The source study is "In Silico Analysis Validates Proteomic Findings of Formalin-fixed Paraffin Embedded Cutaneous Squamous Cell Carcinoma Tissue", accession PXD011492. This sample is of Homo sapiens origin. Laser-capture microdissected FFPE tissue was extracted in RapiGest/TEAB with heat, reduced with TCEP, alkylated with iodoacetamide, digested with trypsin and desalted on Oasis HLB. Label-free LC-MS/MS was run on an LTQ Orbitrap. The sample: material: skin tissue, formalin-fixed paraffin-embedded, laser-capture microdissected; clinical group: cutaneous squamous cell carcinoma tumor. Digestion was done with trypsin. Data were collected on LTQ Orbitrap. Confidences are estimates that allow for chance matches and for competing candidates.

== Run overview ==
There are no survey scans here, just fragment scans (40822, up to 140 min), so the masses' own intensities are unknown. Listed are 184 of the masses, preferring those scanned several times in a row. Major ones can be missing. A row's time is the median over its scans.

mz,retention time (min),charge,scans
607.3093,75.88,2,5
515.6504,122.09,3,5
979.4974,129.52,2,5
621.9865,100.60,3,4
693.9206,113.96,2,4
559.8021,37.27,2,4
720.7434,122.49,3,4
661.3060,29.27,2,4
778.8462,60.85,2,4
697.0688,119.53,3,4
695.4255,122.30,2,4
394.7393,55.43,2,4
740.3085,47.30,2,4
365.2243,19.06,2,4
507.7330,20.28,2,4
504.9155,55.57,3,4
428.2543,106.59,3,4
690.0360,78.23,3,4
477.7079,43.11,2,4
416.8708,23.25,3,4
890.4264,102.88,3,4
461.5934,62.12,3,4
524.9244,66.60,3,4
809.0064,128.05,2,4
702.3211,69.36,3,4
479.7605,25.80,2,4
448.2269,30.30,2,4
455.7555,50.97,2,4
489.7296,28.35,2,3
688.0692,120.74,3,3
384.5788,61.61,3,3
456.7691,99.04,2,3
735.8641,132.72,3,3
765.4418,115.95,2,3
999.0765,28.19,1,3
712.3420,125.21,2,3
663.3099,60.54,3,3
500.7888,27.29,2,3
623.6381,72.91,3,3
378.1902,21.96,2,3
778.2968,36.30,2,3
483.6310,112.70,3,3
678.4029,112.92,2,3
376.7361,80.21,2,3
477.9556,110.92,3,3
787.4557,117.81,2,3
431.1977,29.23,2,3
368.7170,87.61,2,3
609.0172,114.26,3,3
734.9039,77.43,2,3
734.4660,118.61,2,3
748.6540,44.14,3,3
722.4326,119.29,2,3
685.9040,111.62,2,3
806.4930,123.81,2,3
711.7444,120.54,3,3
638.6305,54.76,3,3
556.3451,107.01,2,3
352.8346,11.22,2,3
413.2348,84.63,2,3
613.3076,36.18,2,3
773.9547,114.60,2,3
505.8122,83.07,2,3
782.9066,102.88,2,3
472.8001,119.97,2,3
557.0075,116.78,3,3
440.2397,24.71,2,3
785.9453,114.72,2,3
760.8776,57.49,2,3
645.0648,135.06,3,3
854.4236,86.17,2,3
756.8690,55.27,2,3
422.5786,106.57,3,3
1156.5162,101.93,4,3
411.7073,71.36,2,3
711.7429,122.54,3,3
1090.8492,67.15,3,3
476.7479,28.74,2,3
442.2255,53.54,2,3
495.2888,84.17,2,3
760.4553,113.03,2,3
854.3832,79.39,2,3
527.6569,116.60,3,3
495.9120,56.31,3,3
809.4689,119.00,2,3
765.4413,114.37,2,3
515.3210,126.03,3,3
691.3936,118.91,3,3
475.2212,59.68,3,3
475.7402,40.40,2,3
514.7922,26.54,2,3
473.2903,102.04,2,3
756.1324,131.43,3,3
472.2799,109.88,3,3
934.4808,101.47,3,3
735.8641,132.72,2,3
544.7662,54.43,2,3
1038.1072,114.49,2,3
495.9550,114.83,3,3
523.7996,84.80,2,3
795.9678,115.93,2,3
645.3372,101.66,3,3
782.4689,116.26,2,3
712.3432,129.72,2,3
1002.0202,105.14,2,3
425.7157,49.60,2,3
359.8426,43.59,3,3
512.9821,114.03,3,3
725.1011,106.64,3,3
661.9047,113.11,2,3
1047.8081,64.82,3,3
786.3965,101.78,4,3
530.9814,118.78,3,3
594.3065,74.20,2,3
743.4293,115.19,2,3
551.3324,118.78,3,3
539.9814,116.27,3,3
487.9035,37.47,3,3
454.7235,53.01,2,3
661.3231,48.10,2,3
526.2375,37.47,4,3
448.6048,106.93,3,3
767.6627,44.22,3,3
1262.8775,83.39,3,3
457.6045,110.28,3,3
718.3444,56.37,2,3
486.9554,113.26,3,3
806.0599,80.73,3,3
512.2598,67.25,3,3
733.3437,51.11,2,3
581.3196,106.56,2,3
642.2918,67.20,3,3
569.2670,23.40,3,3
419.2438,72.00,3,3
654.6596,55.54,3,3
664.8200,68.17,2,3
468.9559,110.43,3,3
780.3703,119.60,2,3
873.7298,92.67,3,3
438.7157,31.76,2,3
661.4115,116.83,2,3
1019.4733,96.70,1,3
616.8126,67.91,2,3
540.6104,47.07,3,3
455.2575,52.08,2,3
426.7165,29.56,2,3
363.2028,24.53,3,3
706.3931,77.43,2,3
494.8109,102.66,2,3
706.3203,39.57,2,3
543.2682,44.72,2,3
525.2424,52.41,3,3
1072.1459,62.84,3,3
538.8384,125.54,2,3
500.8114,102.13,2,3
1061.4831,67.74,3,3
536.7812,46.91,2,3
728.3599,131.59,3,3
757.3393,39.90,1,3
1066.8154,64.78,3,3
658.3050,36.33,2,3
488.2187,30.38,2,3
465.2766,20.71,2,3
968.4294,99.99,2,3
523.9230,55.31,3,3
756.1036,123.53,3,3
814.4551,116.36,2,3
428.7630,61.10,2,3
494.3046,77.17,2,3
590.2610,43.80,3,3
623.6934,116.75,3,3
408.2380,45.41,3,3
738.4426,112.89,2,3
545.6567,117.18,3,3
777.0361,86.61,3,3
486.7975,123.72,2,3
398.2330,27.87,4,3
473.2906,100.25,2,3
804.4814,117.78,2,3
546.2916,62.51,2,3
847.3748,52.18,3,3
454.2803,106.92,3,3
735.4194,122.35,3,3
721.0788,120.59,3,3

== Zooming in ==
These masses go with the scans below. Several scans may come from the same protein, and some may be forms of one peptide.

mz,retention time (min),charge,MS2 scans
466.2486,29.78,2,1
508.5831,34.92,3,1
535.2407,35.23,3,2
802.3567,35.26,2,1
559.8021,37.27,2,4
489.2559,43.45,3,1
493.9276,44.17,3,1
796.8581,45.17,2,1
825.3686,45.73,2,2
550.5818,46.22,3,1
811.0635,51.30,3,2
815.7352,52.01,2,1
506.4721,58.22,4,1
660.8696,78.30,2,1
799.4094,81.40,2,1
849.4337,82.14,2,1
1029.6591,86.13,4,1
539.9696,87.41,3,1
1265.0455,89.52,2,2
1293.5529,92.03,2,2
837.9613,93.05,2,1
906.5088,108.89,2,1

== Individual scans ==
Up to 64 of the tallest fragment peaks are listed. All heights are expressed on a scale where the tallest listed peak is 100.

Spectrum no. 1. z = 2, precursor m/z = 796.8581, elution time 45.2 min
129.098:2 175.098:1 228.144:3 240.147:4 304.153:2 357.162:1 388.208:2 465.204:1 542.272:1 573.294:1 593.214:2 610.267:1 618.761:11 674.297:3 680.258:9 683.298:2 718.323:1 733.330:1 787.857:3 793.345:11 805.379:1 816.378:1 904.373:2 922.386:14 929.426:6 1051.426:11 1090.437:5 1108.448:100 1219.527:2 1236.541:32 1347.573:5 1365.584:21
Fragment assignments: 680.26 y5 | 793.35 y6 +L | 922.39 y7 +E | 1051.43 y8 +E | 1108.45 y9 +G | 1236.54 y10 +K | 1365.58 y11 +E | 683.30 y11++ | 904.37 y7-H2O | 1090.44 y9-H2O | 610.27 y10-NH3++ | 1347.57 y11-H2O | 674.30 y11-H2O++ | 787.86 precursor-H2O++
Call: GAVEKGEELSC(cam)EER [99%]
Protein: 14-3-3 protein sigma (SFN, P31947)

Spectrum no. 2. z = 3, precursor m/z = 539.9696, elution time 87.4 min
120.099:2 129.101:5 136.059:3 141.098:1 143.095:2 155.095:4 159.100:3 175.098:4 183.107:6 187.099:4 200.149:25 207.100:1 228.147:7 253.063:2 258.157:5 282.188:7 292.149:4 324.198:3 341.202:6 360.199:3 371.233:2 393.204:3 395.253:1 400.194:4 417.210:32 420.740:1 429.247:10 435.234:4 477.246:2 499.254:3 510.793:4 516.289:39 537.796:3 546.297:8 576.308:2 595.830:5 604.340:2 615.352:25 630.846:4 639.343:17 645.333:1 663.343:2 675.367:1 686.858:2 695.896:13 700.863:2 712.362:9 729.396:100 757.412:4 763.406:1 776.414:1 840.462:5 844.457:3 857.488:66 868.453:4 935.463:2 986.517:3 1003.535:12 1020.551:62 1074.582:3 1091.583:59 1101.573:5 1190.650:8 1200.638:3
Fragment assignments: 360.20 y3 +GQR | 516.29 y5 +VG | 615.35 y6 +V | 729.40 y7 +N | 857.49 y8 +K | 429.25 y8++ | 1020.55 y9 +Y | 1091.58 y10 +A | 546.30 y10++ | 1190.65 y11 +V | 595.83 y11++ | 639.34 y12++ +S | 695.90 y13++ +L | 400.19 y4-NH3 | 499.25 y5-NH3 | 712.36 y7-NH3 | 840.46 y8-NH3 | 420.74 y8-NH3++ | 1003.54 y9-NH3 | 986.52 b9-NH3
Call: NLLSVAYKNVVGGQR [99%]
Protein: 14-3-3 protein sigma (SFN, P31947)

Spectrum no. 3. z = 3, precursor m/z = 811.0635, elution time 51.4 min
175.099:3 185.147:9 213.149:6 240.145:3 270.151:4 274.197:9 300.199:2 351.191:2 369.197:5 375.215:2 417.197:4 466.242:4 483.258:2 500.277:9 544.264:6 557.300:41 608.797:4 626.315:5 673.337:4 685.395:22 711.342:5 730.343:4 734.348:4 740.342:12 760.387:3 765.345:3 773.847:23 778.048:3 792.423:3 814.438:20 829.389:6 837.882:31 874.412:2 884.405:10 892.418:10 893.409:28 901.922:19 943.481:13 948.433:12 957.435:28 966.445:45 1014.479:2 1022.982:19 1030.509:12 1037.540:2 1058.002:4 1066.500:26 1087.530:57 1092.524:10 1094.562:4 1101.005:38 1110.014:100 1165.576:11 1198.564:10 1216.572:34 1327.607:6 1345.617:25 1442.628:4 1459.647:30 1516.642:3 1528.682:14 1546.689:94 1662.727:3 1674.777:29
Fragment assignments: 500.28 y4 | 557.30 y5 +G | 685.40 y6 +K | 814.44 y7 +E | 943.48 y8 +E | 1030.51 y9 +S | 1087.53 y10 +G | 544.26 y10++ | 1216.57 y11 +E | 608.80 y11++ | 1345.62 y12 +E | 1459.65 y13 +N | 1546.69 y14 +S | 773.85 y14++ | 1674.78 y15 +K | 837.88 y15++ | 901.92 y16++ +Q | 1022.98 y18++ +IE | 1066.50 y19++ +S | 711.34 y19+++ | 1110.01 y20++ +S | 740.34 y20+++ | 966.45 b18++ | 483.26 y4-NH3 | 270.15 y5-H2O++ | 1198.56 y11-H2O | 1327.61 y12-H2O | 1442.63 y13-NH3 | 1528.68 y14-H2O | 765.35 y14-NH3++ | 829.39 y15-NH3++ | 893.41 y16-NH3++ | 957.44 y17-H2O++ | 1014.48 y18-NH3++ | 1058.00 y19-NH3++ | 1101.01 y20-H2O++ | 417.20 internal-SSIE
Call: VLSSIEQKSNEEGSEEKGPEVR [99%]
Protein: 14-3-3 protein sigma (SFN, P31947)

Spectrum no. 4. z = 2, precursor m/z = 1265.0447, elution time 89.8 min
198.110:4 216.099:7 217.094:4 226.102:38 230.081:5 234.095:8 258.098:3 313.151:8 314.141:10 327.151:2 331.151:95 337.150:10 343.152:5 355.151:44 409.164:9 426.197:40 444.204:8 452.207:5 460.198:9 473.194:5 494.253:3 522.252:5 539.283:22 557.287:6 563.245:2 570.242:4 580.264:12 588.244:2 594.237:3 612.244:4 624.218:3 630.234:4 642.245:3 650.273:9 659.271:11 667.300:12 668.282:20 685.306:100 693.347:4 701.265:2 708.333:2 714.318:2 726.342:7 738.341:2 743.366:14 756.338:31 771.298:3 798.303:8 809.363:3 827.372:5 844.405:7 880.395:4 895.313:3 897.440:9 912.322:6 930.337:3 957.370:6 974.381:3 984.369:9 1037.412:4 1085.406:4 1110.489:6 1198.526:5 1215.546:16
Fragment assignments: 331.15 y3 +PQS | 460.20 y4 +E | 588.24 y5 +Q | 685.31 y6 +P | 756.34 y7 +A | 343.15 b3 +DNL | 444.20 b4 +T | 557.29 b5 +L | 743.37 b6 +W | 844.41 b7 +T | 1215.55 b11 | 216.10 y2-H2O | 313.15 y3-H2O | 570.24 y5-H2O | 667.30 y6-H2O | 668.28 y6-NH3 | 738.34 y7-H2O | 426.20 b4-H2O | 539.28 b5-H2O | 726.34 b6-NH3 | 827.37 b7-NH3 | 897.44 b8-H2O | 1198.53 b11-NH3 | 452.21 internal-PQEP | 580.26 internal-PQEPQ
Call: DNLTLWTADNAGEEGGEAPQEPQS [90%]
Protein: 14-3-3 protein sigma (SFN, P31947)

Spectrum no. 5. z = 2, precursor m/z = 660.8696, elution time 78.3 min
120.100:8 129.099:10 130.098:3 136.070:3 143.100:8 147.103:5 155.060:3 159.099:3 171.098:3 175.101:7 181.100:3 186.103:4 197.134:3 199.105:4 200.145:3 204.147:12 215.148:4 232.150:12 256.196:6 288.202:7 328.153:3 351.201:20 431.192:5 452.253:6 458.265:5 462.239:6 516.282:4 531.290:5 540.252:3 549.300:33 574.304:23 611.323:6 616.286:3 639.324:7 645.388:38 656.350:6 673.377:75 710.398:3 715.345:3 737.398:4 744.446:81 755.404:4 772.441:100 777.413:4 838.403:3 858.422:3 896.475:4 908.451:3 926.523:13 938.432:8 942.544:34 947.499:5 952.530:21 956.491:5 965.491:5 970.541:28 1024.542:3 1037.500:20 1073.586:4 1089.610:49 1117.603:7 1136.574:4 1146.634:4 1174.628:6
Fragment assignments: 351.20 y3 +FGK | 452.25 y4 +T | 549.30 y5 +P | 574.30 b4 | 673.38 b5 +V | 772.44 b6 +V | 970.54 b8 +PT | 1117.60 b9 +F | 1174.63 b10 +G | 531.29 y5-H2O | 942.54 y9-H2O | 1089.61 y10-H2O | 656.35 b5-NH3 | 952.53 b8-H2O | 744.45 a6 | 1146.63 a10 | 199.11 internal-PT
Call: (cam)-RFVNVVPTFGK [30%]; none of these [70%]
Protein: Ubiquitin-like FUBI-ribosomal protein eS30 fusion protein (FAU, P62861), if the peptide is right

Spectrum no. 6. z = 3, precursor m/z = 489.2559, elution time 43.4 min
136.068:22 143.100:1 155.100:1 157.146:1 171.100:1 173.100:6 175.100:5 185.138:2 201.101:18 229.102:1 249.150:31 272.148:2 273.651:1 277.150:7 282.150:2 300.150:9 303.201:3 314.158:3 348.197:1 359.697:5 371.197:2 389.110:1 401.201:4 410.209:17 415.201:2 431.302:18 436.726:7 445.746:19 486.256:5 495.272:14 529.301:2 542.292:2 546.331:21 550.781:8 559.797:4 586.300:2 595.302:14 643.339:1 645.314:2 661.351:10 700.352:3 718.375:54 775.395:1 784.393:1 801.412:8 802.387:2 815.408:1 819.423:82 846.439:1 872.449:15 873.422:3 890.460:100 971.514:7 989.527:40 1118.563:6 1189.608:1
Fragment assignments: 431.30 y3 +KKR | 546.33 y4 +D | 661.35 y5 +D | 718.38 y6 +G | 359.70 y6++ | 819.42 y7 +T | 410.21 y7++ | 890.46 y8 +A | 445.75 y8++ | 989.53 y9 +V | 495.27 y9++ | 1118.56 y10 +E | 559.80 y10++ | 1189.61 y11 +A | 595.30 y11++ | 277.15 b2 +YL | 348.20 b3 +A | 529.30 y4-NH3 | 801.41 y7-H2O | 802.39 y7-NH3 | 872.45 y8-H2O | 873.42 y8-NH3 | 436.73 y8-H2O++ | 971.51 y9-H2O | 486.26 y9-H2O++ | 550.78 y10-H2O++ | 586.30 y11-H2O++ | 643.34 y12-NH3++ | 300.15 internal-AEV | 401.20 internal-EVAT
Call: YLAEVATGDDKKR [99%]
Protein: 14-3-3 protein sigma (SFN, P31947)

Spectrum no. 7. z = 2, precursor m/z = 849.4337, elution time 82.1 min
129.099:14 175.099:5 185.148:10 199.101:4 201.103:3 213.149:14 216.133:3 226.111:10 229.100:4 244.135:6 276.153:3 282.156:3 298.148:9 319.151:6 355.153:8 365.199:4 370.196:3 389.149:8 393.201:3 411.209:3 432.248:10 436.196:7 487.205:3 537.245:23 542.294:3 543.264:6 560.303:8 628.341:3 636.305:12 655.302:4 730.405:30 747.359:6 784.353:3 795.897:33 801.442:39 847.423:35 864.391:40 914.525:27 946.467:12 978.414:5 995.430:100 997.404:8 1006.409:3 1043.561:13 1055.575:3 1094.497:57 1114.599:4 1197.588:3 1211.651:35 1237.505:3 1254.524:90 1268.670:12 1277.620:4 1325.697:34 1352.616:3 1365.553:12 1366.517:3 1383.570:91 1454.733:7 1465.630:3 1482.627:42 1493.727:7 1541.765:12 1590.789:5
Fragment assignments: 432.25 y4 | 560.30 y5 +Q | 730.41 y7 +GL | 801.44 y8 +A | 914.53 y9 +I | 1043.56 y10 +E | 1114.60 y11 +A | 1211.65 y12 +P | 1268.67 y13 +G | 1325.70 y14 +G | 1454.73 y15 +E | 1541.77 y16 +S | 487.21 b5 | 655.30 b7 +PA | 784.35 b8 +E | 542.29 y5-H2O | 543.26 y5-NH3 | 355.15 b3-H2O | 129.10 a1 | 216.13 a2
Call: (cam)-VSEGGPAEIAGLQIGDK [85%]; none of these [15%]
Protein: Tax1-binding protein 3 (TAX1BP3, O14907)

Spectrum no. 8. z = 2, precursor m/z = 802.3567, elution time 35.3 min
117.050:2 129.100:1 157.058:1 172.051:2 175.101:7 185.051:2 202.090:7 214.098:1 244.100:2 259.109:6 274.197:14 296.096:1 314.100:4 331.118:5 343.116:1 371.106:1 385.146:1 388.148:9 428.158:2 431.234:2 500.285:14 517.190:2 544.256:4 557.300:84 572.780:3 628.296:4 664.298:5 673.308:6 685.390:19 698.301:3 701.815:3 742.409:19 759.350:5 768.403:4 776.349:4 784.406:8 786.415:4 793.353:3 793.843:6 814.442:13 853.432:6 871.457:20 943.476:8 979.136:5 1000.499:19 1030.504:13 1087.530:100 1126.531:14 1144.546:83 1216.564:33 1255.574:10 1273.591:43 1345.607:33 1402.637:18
Fragment assignments: 500.29 y4 | 557.30 y5 +G | 685.39 y6 +K | 871.46 y7 +E(cam) | 1000.50 y8 +E | 1087.53 y9 +S | 1144.55 y10 +G | 572.78 y10++ | 1273.59 y11 +E | 1402.64 y12 +E | 701.82 y12++ | 331.12 b3 +SNE | 517.19 b5 +EG | 1126.53 y10-H2O | 1255.57 y11-H2O | 628.30 y11-H2O++ | 185.05 b2-NH3 | 314.10 b3-NH3 | 793.35 precursor-H2O++ | 793.84 precursor-NH3++
Call: SNEEGSEE(cam)KGPEVR [35%]; SNEEGSEEK(cam)GPEVR [30%]; SNEEGSE(cam)EKGPEVR [5%]; none of these [30%]
Protein: 14-3-3 protein sigma (SFN, P31947), if the peptide is right

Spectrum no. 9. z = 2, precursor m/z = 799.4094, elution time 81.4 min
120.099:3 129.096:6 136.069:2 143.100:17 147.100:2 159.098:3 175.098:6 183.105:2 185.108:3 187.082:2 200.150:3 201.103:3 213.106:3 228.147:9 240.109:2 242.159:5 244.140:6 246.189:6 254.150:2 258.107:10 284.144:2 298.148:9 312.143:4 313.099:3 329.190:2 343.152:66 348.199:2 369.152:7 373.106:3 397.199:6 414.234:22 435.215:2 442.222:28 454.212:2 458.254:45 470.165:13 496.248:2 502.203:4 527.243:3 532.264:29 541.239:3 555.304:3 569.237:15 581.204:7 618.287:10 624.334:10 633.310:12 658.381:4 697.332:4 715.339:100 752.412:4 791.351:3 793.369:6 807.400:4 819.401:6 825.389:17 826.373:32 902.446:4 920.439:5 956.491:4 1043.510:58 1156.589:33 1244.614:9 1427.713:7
Fragment assignments: 458.25 y4 | 618.29 y5 +C(cam) | 715.34 y6 +P | 956.49 y8 +IQ | 1043.51 y9 +S | 1156.59 y10 +I | 1427.71 y13 +GDV | 343.15 b3 +(cam)-LGD | 442.22 b4 +V | 555.30 b5 +I | 697.33 y6-H2O | 825.39 y7-H2O | 826.37 y7-NH3 | 624.33 b6-H2O | 414.23 a4 | 470.17 internal-PC(cam)PD | 569.24 internal-PC(cam)PDV
Call: (cam)-LGDVISIQPC(cam)PDVK [75%]; none of these [25%]
Protein: Transitional endoplasmic reticulum ATPase (VCP, P55072), if the peptide is right

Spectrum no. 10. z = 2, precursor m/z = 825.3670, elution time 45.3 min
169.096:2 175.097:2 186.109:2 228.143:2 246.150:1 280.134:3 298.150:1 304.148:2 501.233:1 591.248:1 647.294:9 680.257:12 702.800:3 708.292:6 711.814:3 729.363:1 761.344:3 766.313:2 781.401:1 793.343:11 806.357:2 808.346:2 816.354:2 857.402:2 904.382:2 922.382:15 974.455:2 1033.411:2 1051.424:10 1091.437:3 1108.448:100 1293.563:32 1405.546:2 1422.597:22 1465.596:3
Relative to scan 1, this peptide measures about 57.02 Da heavier. The peaks in common include scan 1's y5, y6, y7, y8 and y9. Shifted by that mass, divided by the ion's charge: scan 1's y10 to 1293.56, y11 to 1422.60, y11++ to 711.81.
Fragment assignments: 680.26 y5 | 793.34 y6 +L | 922.38 y7 +E | 1051.42 y8 +E | 1108.45 y9 +G | 1293.56 y10 +K(cam) | 647.29 y10++ | 1422.60 y11 +E | 711.81 y11++ | 761.34 y12++ +V | 857.40 b8 | 904.38 y7-H2O | 1033.41 y8-H2O | 1091.44 y9-NH3 | 702.80 y11-H2O++ | 816.35 precursor-H2O++
Call: GAVEK(cam)GEELSC(cam)EER [75%]; none of these [25%]
Protein: 14-3-3 protein sigma (SFN, P31947), if the peptide is right

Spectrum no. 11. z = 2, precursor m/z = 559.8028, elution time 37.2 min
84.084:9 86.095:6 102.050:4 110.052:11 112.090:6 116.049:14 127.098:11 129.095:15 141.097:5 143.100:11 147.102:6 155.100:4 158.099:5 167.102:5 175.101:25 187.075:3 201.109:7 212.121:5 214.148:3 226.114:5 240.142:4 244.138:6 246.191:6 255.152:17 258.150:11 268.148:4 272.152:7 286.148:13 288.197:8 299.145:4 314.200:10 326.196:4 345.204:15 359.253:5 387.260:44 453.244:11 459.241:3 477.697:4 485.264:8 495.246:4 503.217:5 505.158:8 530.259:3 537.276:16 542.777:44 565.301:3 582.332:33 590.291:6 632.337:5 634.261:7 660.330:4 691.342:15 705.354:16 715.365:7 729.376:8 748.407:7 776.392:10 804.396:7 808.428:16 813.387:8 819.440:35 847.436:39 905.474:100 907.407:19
Fragment assignments: 582.33 y6 | 808.43 y8 +PE | 905.47 y9 +P | 453.24 y9++ | 537.28 b4 | 705.35 b6 +PA | 776.39 b7 +A | 847.44 b8 +A | 565.30 y6-NH3 | 748.41 a7 | 819.44 a8
Call: (cam)-RPPEPAAAPR [80%]; none of these [20%]
Protein: Fibulin-2 (FBLN2, P98095), if the peptide is right

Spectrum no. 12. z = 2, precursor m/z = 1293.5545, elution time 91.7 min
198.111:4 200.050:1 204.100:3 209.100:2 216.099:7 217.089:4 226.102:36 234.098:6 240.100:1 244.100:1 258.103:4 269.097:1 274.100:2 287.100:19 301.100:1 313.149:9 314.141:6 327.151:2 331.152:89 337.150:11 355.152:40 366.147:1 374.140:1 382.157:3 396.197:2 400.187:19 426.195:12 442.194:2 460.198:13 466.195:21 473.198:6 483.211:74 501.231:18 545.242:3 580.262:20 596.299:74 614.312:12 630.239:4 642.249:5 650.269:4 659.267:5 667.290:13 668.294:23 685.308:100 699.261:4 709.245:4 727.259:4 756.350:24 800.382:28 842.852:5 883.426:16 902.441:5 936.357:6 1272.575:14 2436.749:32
Fragment assignments: 460.20 y4 | 685.31 y6 +PQ | 756.35 y7 +A | 287.10 b2 +(cam)-DN | 400.19 b3 +L | 501.23 b4 +T | 614.31 b5 +L | 800.38 b6 +W | 1272.58 b11 | 216.10 y2-H2O | 313.15 y3-H2O | 442.19 y4-H2O | 668.29 y6-NH3 | 483.21 b4-H2O | 596.30 b5-H2O | 883.43 b7-H2O | 426.20 internal-EAPQ
Call: (cam)-DNLTLWTADNAGEEGGEAPQEPQS [40%]; none of these [60%]
Protein: 14-3-3 protein sigma (SFN, P31947), if the peptide is right

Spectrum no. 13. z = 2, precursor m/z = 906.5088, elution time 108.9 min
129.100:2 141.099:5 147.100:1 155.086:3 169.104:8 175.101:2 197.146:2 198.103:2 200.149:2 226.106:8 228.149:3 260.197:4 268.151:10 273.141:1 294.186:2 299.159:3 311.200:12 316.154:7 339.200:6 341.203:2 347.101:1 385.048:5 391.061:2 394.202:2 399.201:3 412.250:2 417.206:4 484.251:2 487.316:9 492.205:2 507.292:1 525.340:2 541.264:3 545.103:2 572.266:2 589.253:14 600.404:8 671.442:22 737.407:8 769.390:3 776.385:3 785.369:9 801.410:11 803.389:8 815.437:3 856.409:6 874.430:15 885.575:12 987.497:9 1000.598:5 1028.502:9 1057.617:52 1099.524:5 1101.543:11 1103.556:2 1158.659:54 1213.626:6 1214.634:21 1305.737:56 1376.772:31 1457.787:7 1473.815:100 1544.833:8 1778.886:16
Fragment assignments: 260.20 y2 +IK | 487.32 y4 +NI | 600.40 y5 +L | 671.44 y6 +A | 885.58 y8 +TI | 1000.60 y9 +D | 1057.62 y10 +G | 1158.66 y11 +T | 1305.74 y12 +F | 1376.77 y13 +A | 1473.82 y14 +P | 737.41 y14++ | 339.20 b4 | 507.29 b6 +PA | 1028.50 b11 | 129.10 y1-H2O | 412.25 internal-IALN | 484.25 internal-PAPAF
Call: IGPAPAFTGDTIALNIIK [99%]
Protein: Fibulin-2 (FBLN2, P98095)

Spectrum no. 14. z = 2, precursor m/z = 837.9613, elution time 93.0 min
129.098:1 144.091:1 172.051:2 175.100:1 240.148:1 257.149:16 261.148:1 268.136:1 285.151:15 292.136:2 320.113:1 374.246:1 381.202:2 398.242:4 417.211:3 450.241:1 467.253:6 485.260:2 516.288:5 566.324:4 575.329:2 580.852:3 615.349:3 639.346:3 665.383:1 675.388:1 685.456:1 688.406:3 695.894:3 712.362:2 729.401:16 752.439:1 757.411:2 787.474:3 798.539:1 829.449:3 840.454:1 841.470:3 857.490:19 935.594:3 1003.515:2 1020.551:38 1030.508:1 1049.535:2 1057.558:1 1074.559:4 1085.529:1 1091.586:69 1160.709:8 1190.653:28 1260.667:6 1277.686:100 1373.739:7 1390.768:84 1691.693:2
Relative to scan 2, the neutral mass is about 57.02 Da heavier. The peaks in common include scan 2's y6, y7, y8, y9, y10, y11, y12++ and y13++. Shifted by that mass: scan 2's y3 to 417.21 (y4 here).
Fragment assignments: 417.21 y4 | 516.29 y5 +V | 615.35 y6 +V | 729.40 y7 +N | 857.49 y8 +K | 1020.55 y9 +Y | 1091.59 y10 +A | 1190.65 y11 +V | 1277.69 y12 +S | 639.35 y12++ | 1390.77 y13 +L | 695.89 y13++ | 752.44 y14++ +L | 285.15 b2 +(cam)-NL | 398.24 b3 +L | 485.26 b4 +S | 712.36 y7-NH3 | 840.45 y8-NH3 | 1003.52 y9-NH3 | 1074.56 y10-NH3 | 1260.67 y12-NH3 | 1373.74 y13-NH3 | 467.25 b4-H2O | 566.32 b5-H2O | 829.45 precursor-NH3++
Call: (cam)-NLLSVAYKNVVGGQR [85%]; none of these [15%]
Protein: 14-3-3 protein sigma (SFN, P31947)

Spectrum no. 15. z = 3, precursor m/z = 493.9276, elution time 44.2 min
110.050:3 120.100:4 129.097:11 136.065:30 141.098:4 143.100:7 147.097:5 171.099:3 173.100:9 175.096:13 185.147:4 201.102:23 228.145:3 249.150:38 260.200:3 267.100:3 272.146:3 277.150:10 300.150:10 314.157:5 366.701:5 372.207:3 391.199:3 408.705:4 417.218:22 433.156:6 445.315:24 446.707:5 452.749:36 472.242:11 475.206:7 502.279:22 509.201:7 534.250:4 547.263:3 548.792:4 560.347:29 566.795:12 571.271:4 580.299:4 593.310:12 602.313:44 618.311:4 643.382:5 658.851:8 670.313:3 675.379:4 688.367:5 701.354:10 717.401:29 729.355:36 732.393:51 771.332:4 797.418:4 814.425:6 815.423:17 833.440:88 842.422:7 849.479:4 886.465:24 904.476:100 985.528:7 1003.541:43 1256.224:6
Fragment assignments: none
Call: no peptide assigned

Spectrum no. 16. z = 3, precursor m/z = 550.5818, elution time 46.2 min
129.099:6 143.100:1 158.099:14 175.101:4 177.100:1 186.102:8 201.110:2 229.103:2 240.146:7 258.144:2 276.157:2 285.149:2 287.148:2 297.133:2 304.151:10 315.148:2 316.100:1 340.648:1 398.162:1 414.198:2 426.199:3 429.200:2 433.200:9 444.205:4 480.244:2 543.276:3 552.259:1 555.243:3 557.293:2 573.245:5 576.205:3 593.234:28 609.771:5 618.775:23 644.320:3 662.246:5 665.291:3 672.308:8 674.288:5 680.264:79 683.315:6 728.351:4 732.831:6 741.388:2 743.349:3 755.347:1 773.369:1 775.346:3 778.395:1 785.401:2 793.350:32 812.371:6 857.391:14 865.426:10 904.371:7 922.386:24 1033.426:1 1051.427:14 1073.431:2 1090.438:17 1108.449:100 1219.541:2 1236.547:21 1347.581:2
Compared with scan 1, this peptide measures about 57.02 Da heavier. Shared peaks include that scan's y5, y6, y7, y8, y9 and y10.
Fragment assignments: 433.20 y3 +EER | 593.23 y4 +C(cam) | 680.26 y5 +S | 793.35 y6 +L | 922.39 y7 +E | 1051.43 y8 +E | 1108.45 y9 +G | 1236.55 y10 +K | 618.78 y10++ | 732.83 y12++ +VE | 285.15 b3 +(cam)-GAV | 414.20 b4 +E | 728.35 b7 +KGE | 857.39 b8 +E | 429.20 b8++ | 576.21 y4-NH3 | 662.25 y5-H2O | 775.35 y6-H2O | 904.37 y7-H2O | 1033.43 y8-H2O | 1090.44 y9-H2O | 609.77 y10-H2O++ | 1347.58 y11-H2O | 674.29 y11-H2O++ | 665.29 b12-NH3++ | 258.14 internal-EK | 444.21 internal-EKGE
Call: (cam)-GAVEKGEELSC(cam)EER [70%]; none of these [30%]
Protein: 14-3-3 protein sigma (SFN, P31947), if the peptide is right

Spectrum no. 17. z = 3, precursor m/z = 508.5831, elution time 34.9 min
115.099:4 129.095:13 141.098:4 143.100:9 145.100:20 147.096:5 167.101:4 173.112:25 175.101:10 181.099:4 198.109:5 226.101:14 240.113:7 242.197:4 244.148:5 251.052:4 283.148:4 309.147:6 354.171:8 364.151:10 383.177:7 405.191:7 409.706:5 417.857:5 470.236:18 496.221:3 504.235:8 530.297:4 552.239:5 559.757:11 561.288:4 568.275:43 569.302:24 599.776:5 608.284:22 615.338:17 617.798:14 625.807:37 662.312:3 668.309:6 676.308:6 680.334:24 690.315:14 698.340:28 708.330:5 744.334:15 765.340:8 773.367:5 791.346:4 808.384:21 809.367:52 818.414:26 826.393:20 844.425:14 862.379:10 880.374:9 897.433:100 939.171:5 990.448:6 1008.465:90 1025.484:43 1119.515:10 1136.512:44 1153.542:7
Fragment assignments: 470.24 y3 +H(cam)EK | 569.30 y4 +V | 897.43 y7 +AQE | 1025.48 y8 +Q | 1153.54 y9 +Q | 625.81 y10++ +P | 698.34 b7 | 826.39 b8 +Q | 405.19 y6-NH3++ | 1008.47 y8-NH3 | 504.24 y8-H2O++ | 1136.51 y9-NH3 | 568.28 y9-H2O++ | 680.33 b7-H2O | 808.38 b8-H2O | 809.37 b8-NH3 | 145.10 a2 | 354.17 internal-PQQ | 552.24 internal-EVH(cam)E
Call: TATPQQAQEVH(cam)EK [60%]; TATPQQAQEVHE(cam)K [10%]; TATPQQAQEVHEK(cam) [5%]; none of these [25%]
Protein: Triosephosphate isomerase (TPI1, P60174), if the peptide is right

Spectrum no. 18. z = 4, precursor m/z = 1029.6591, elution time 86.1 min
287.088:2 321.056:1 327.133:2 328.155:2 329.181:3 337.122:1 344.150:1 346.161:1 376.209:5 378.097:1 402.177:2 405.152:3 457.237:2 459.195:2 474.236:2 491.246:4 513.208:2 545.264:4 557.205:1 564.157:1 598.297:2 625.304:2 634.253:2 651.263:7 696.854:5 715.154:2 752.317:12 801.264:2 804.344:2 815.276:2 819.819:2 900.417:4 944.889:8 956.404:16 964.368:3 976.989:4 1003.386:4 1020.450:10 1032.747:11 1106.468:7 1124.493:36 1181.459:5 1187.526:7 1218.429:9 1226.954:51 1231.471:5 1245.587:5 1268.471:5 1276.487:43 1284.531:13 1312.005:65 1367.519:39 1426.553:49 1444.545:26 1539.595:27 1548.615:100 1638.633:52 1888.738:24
Fragment assignments: 491.25 y4 | 752.32 y6 +TC(cam) | 956.40 y8 +GF | 1124.49 y10 +PA | 1284.53 y11 +C(cam) | 1444.55 y12 +C(cam) | 1638.63 y13 +H(cam) | 819.82 y13++ | 944.89 y15++ +HI | 1226.95 y19++ | 1276.49 y20++ +V | 1312.01 y21++ +A | 1426.55 y23++ +TQ | 1548.62 y25++ +PF | 1032.75 y25+++ | 329.18 b3 +LQS | 457.24 b5 +GA | 1218.43 y19-NH3++ | 1367.52 y22-NH3++ | 625.30 b6-H2O | 402.18 internal-SGAW | 459.20 internal-QAVC(cam) | 545.26 internal-PFTQA
Call: LQSGAWGC(cam)C(cam)PFTQAVC(cam)C(cam)EDHIH(cam)C(cam)C(cam)PAGFTC(cam)DTQK [40%]; none of these [60%]
Protein: Progranulin (GRN, P28799), if the peptide is right

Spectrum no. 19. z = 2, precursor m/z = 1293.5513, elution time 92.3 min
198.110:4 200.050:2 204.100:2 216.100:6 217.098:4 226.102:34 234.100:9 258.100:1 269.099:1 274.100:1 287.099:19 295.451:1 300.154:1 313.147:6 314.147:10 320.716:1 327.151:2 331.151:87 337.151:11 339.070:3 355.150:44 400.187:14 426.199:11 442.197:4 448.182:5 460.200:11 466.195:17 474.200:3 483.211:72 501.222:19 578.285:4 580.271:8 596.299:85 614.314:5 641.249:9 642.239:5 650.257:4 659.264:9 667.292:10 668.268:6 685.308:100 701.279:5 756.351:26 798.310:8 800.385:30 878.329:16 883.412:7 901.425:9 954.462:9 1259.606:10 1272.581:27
Fragment assignments: 460.20 y4 | 685.31 y6 +PQ | 756.35 y7 +A | 287.10 b2 +(cam)-DN | 400.19 b3 +L | 501.22 b4 +T | 614.31 b5 +L | 800.39 b6 +W | 901.43 b7 +T | 1272.58 b11 | 216.10 y2-H2O | 313.15 y3-H2O | 442.20 y4-H2O | 667.29 y6-H2O | 483.21 b4-H2O | 596.30 b5-H2O | 883.41 b7-H2O | 954.46 b8-H2O | 426.20 internal-EAPQ | 580.27 internal-PQEPQ
Call: (cam)-DNLTLWTADNAGEEGGEAPQEPQS [40%]; none of these [60%]
Protein: 14-3-3 protein sigma (SFN, P31947), if the peptide is right

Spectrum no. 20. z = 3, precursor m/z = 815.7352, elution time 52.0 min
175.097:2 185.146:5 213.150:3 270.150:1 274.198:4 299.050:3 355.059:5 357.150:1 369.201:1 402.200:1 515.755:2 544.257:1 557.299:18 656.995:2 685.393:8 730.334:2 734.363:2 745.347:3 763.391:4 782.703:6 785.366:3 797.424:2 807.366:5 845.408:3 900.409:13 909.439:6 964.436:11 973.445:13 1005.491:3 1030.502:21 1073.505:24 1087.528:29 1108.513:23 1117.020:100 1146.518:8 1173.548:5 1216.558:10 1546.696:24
Fragment assignments: 557.30 y5 | 685.39 y6 +K | 1030.50 y9 +SEE | 515.76 y9++ | 1087.53 y10 +G | 544.26 y10++ | 1216.56 y11 +E | 730.33 y13++ +NE | 1546.70 y14 +S | 973.45 y17++ +EQK(me) | 1073.51 y19++ +SI | 1117.02 y20++ +S | 1173.55 y21++ +L | 270.15 y5-H2O++ | 900.41 y16-NH3++ | 964.44 y17-H2O++ | 1108.51 y20-NH3++ | 807.37 b15-H2O++
Call: VLSSIEQK(me)SNEEGSEEKGPEVR [35%]; none of these [65%]
Protein: 14-3-3 protein sigma (SFN, P31947), if the peptide is right

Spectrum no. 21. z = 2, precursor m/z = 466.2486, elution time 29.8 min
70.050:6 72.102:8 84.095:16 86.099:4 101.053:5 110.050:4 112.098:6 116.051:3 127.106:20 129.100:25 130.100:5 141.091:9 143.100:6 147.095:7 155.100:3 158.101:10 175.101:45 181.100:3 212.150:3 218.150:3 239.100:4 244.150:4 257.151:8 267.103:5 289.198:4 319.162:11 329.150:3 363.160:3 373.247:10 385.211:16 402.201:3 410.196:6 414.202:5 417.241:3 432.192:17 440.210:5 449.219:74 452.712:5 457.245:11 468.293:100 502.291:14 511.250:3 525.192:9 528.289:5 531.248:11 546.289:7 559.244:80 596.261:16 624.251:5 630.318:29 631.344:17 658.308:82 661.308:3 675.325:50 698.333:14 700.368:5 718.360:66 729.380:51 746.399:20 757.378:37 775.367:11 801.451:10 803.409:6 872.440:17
Fragment assignments: 373.25 y3 +VVR | 502.29 y4 +E | 631.34 y5 +E | 718.36 y6 +S | 559.24 b4 | 658.31 b5 +V | 757.38 b6 +V | 700.37 y6-H2O | 402.20 a3 | 531.25 a4 | 630.32 a5 | 729.38 a6 | 457.25 precursor-H2O++
Call: (cam)-RSEEVVR [75%]; none of these [25%]
Protein: Tax1-binding protein 3 (TAX1BP3, O14907), if the peptide is right

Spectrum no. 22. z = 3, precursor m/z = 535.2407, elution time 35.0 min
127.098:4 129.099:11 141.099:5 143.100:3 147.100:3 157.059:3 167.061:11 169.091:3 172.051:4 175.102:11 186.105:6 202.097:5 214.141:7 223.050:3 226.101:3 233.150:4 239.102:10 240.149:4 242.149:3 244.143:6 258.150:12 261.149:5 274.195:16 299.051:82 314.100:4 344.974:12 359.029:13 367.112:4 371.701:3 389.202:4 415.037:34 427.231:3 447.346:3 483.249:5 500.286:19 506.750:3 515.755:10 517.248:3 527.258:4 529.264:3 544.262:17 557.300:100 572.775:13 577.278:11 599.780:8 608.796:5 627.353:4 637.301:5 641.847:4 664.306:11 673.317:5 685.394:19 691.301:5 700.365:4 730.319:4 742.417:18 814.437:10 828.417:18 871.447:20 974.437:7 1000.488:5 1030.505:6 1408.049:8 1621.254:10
Against scan 3, the neutral mass is about 827.47 Da lighter. The peaks in common include that scan's y4, y5, y6, y7, y9, y10++ and y11++.
Fragment assignments: 500.29 y4 | 557.30 y5 +G | 685.39 y6 +K | 814.44 y7 +E | 1030.51 y9 +SE | 515.76 y9++ | 544.26 y10++ +G | 608.80 y11++ +E | 673.32 y12++ +E | 730.32 y13++ +N | 483.25 y4-NH3 | 506.75 y9-H2O++ | 599.78 y11-H2O++ | 664.31 y12-H2O++
Call: (cam)-SNEEGSEEKGPEVR [70%]; none of these [30%]
Protein: 14-3-3 protein sigma (SFN, P31947), if the peptide is right

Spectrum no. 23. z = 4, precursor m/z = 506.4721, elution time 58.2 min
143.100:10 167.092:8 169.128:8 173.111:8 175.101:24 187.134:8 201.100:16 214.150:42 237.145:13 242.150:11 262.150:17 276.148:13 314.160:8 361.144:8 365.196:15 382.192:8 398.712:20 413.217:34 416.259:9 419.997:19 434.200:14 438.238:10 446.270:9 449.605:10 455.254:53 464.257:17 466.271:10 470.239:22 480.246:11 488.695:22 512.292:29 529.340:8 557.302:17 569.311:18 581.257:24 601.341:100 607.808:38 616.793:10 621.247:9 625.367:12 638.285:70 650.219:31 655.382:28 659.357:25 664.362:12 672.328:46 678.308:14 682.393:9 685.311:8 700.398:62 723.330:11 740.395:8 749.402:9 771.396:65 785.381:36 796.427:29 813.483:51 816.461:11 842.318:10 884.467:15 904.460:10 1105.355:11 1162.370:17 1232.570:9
Fragment assignments: none
Call: no peptide assigned

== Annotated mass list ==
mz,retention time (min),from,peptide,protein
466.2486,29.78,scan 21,(cam)-RSEEVVR (uncertain),"TAX1BP3, if the peptide is right"
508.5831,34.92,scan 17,TATPQQAQEVH(cam)EK (uncertain),"TPI1, if the peptide is right"
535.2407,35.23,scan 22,(cam)-SNEEGSEEKGPEVR (uncertain),"SFN, if the peptide is right"
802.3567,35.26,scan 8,SNEEGSEE(cam)KGPEVR (only a guess),"SFN, if the peptide is right"
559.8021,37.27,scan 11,(cam)-RPPEPAAAPR (uncertain),"FBLN2, if the peptide is right"
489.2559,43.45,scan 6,YLAEVATGDDKKR,SFN
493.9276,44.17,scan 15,unassigned,-
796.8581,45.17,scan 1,GAVEKGEELSC(cam)EER,SFN
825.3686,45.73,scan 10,GAVEK(cam)GEELSC(cam)EER (uncertain),"SFN, if the peptide is right"
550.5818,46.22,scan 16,(cam)-GAVEKGEELSC(cam)EER (uncertain),"SFN, if the peptide is right"
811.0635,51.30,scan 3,VLSSIEQKSNEEGSEEKGPEVR,SFN
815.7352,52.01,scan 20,VLSSIEQK(me)SNEEGSEEKGPEVR (only a guess),"SFN, if the peptide is right"
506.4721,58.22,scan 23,unassigned,-
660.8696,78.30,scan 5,(cam)-RFVNVVPTFGK (only a guess),"FAU, if the peptide is right"
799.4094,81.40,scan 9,(cam)-LGDVISIQPC(cam)PDVK (uncertain),"VCP, if the peptide is right"
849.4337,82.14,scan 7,(cam)-VSEGGPAEIAGLQIGDK,TAX1BP3
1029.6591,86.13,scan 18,LQSGAWGC(cam)C(cam)PFTQAVC(cam)C(cam)EDHIH(cam)C(cam)C(cam)PAGFTC(cam)DTQK (only a guess),"GRN, if the peptide is right"
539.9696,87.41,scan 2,NLLSVAYKNVVGGQR,SFN
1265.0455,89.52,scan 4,DNLTLWTADNAGEEGGEAPQEPQS,SFN
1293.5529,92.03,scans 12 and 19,(cam)-DNLTLWTADNAGEEGGEAPQEPQS (only a guess),"SFN, if the peptide is right"
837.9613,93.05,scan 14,(cam)-NLLSVAYKNVVGGQR,SFN
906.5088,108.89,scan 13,IGPAPAFTGDTIALNIIK,FBLN2

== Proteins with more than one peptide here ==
- Scans 1, 2, 3, 4, 6 and 14: 5 peptides of 14-3-3 protein sigma (SFN, P31947). These scans cover residues 28-56, 61-82, 130-142 and 225-248 of its 248 residues. Scans 8, 10, 12, 16, 19, 20 and 22 may belong here too.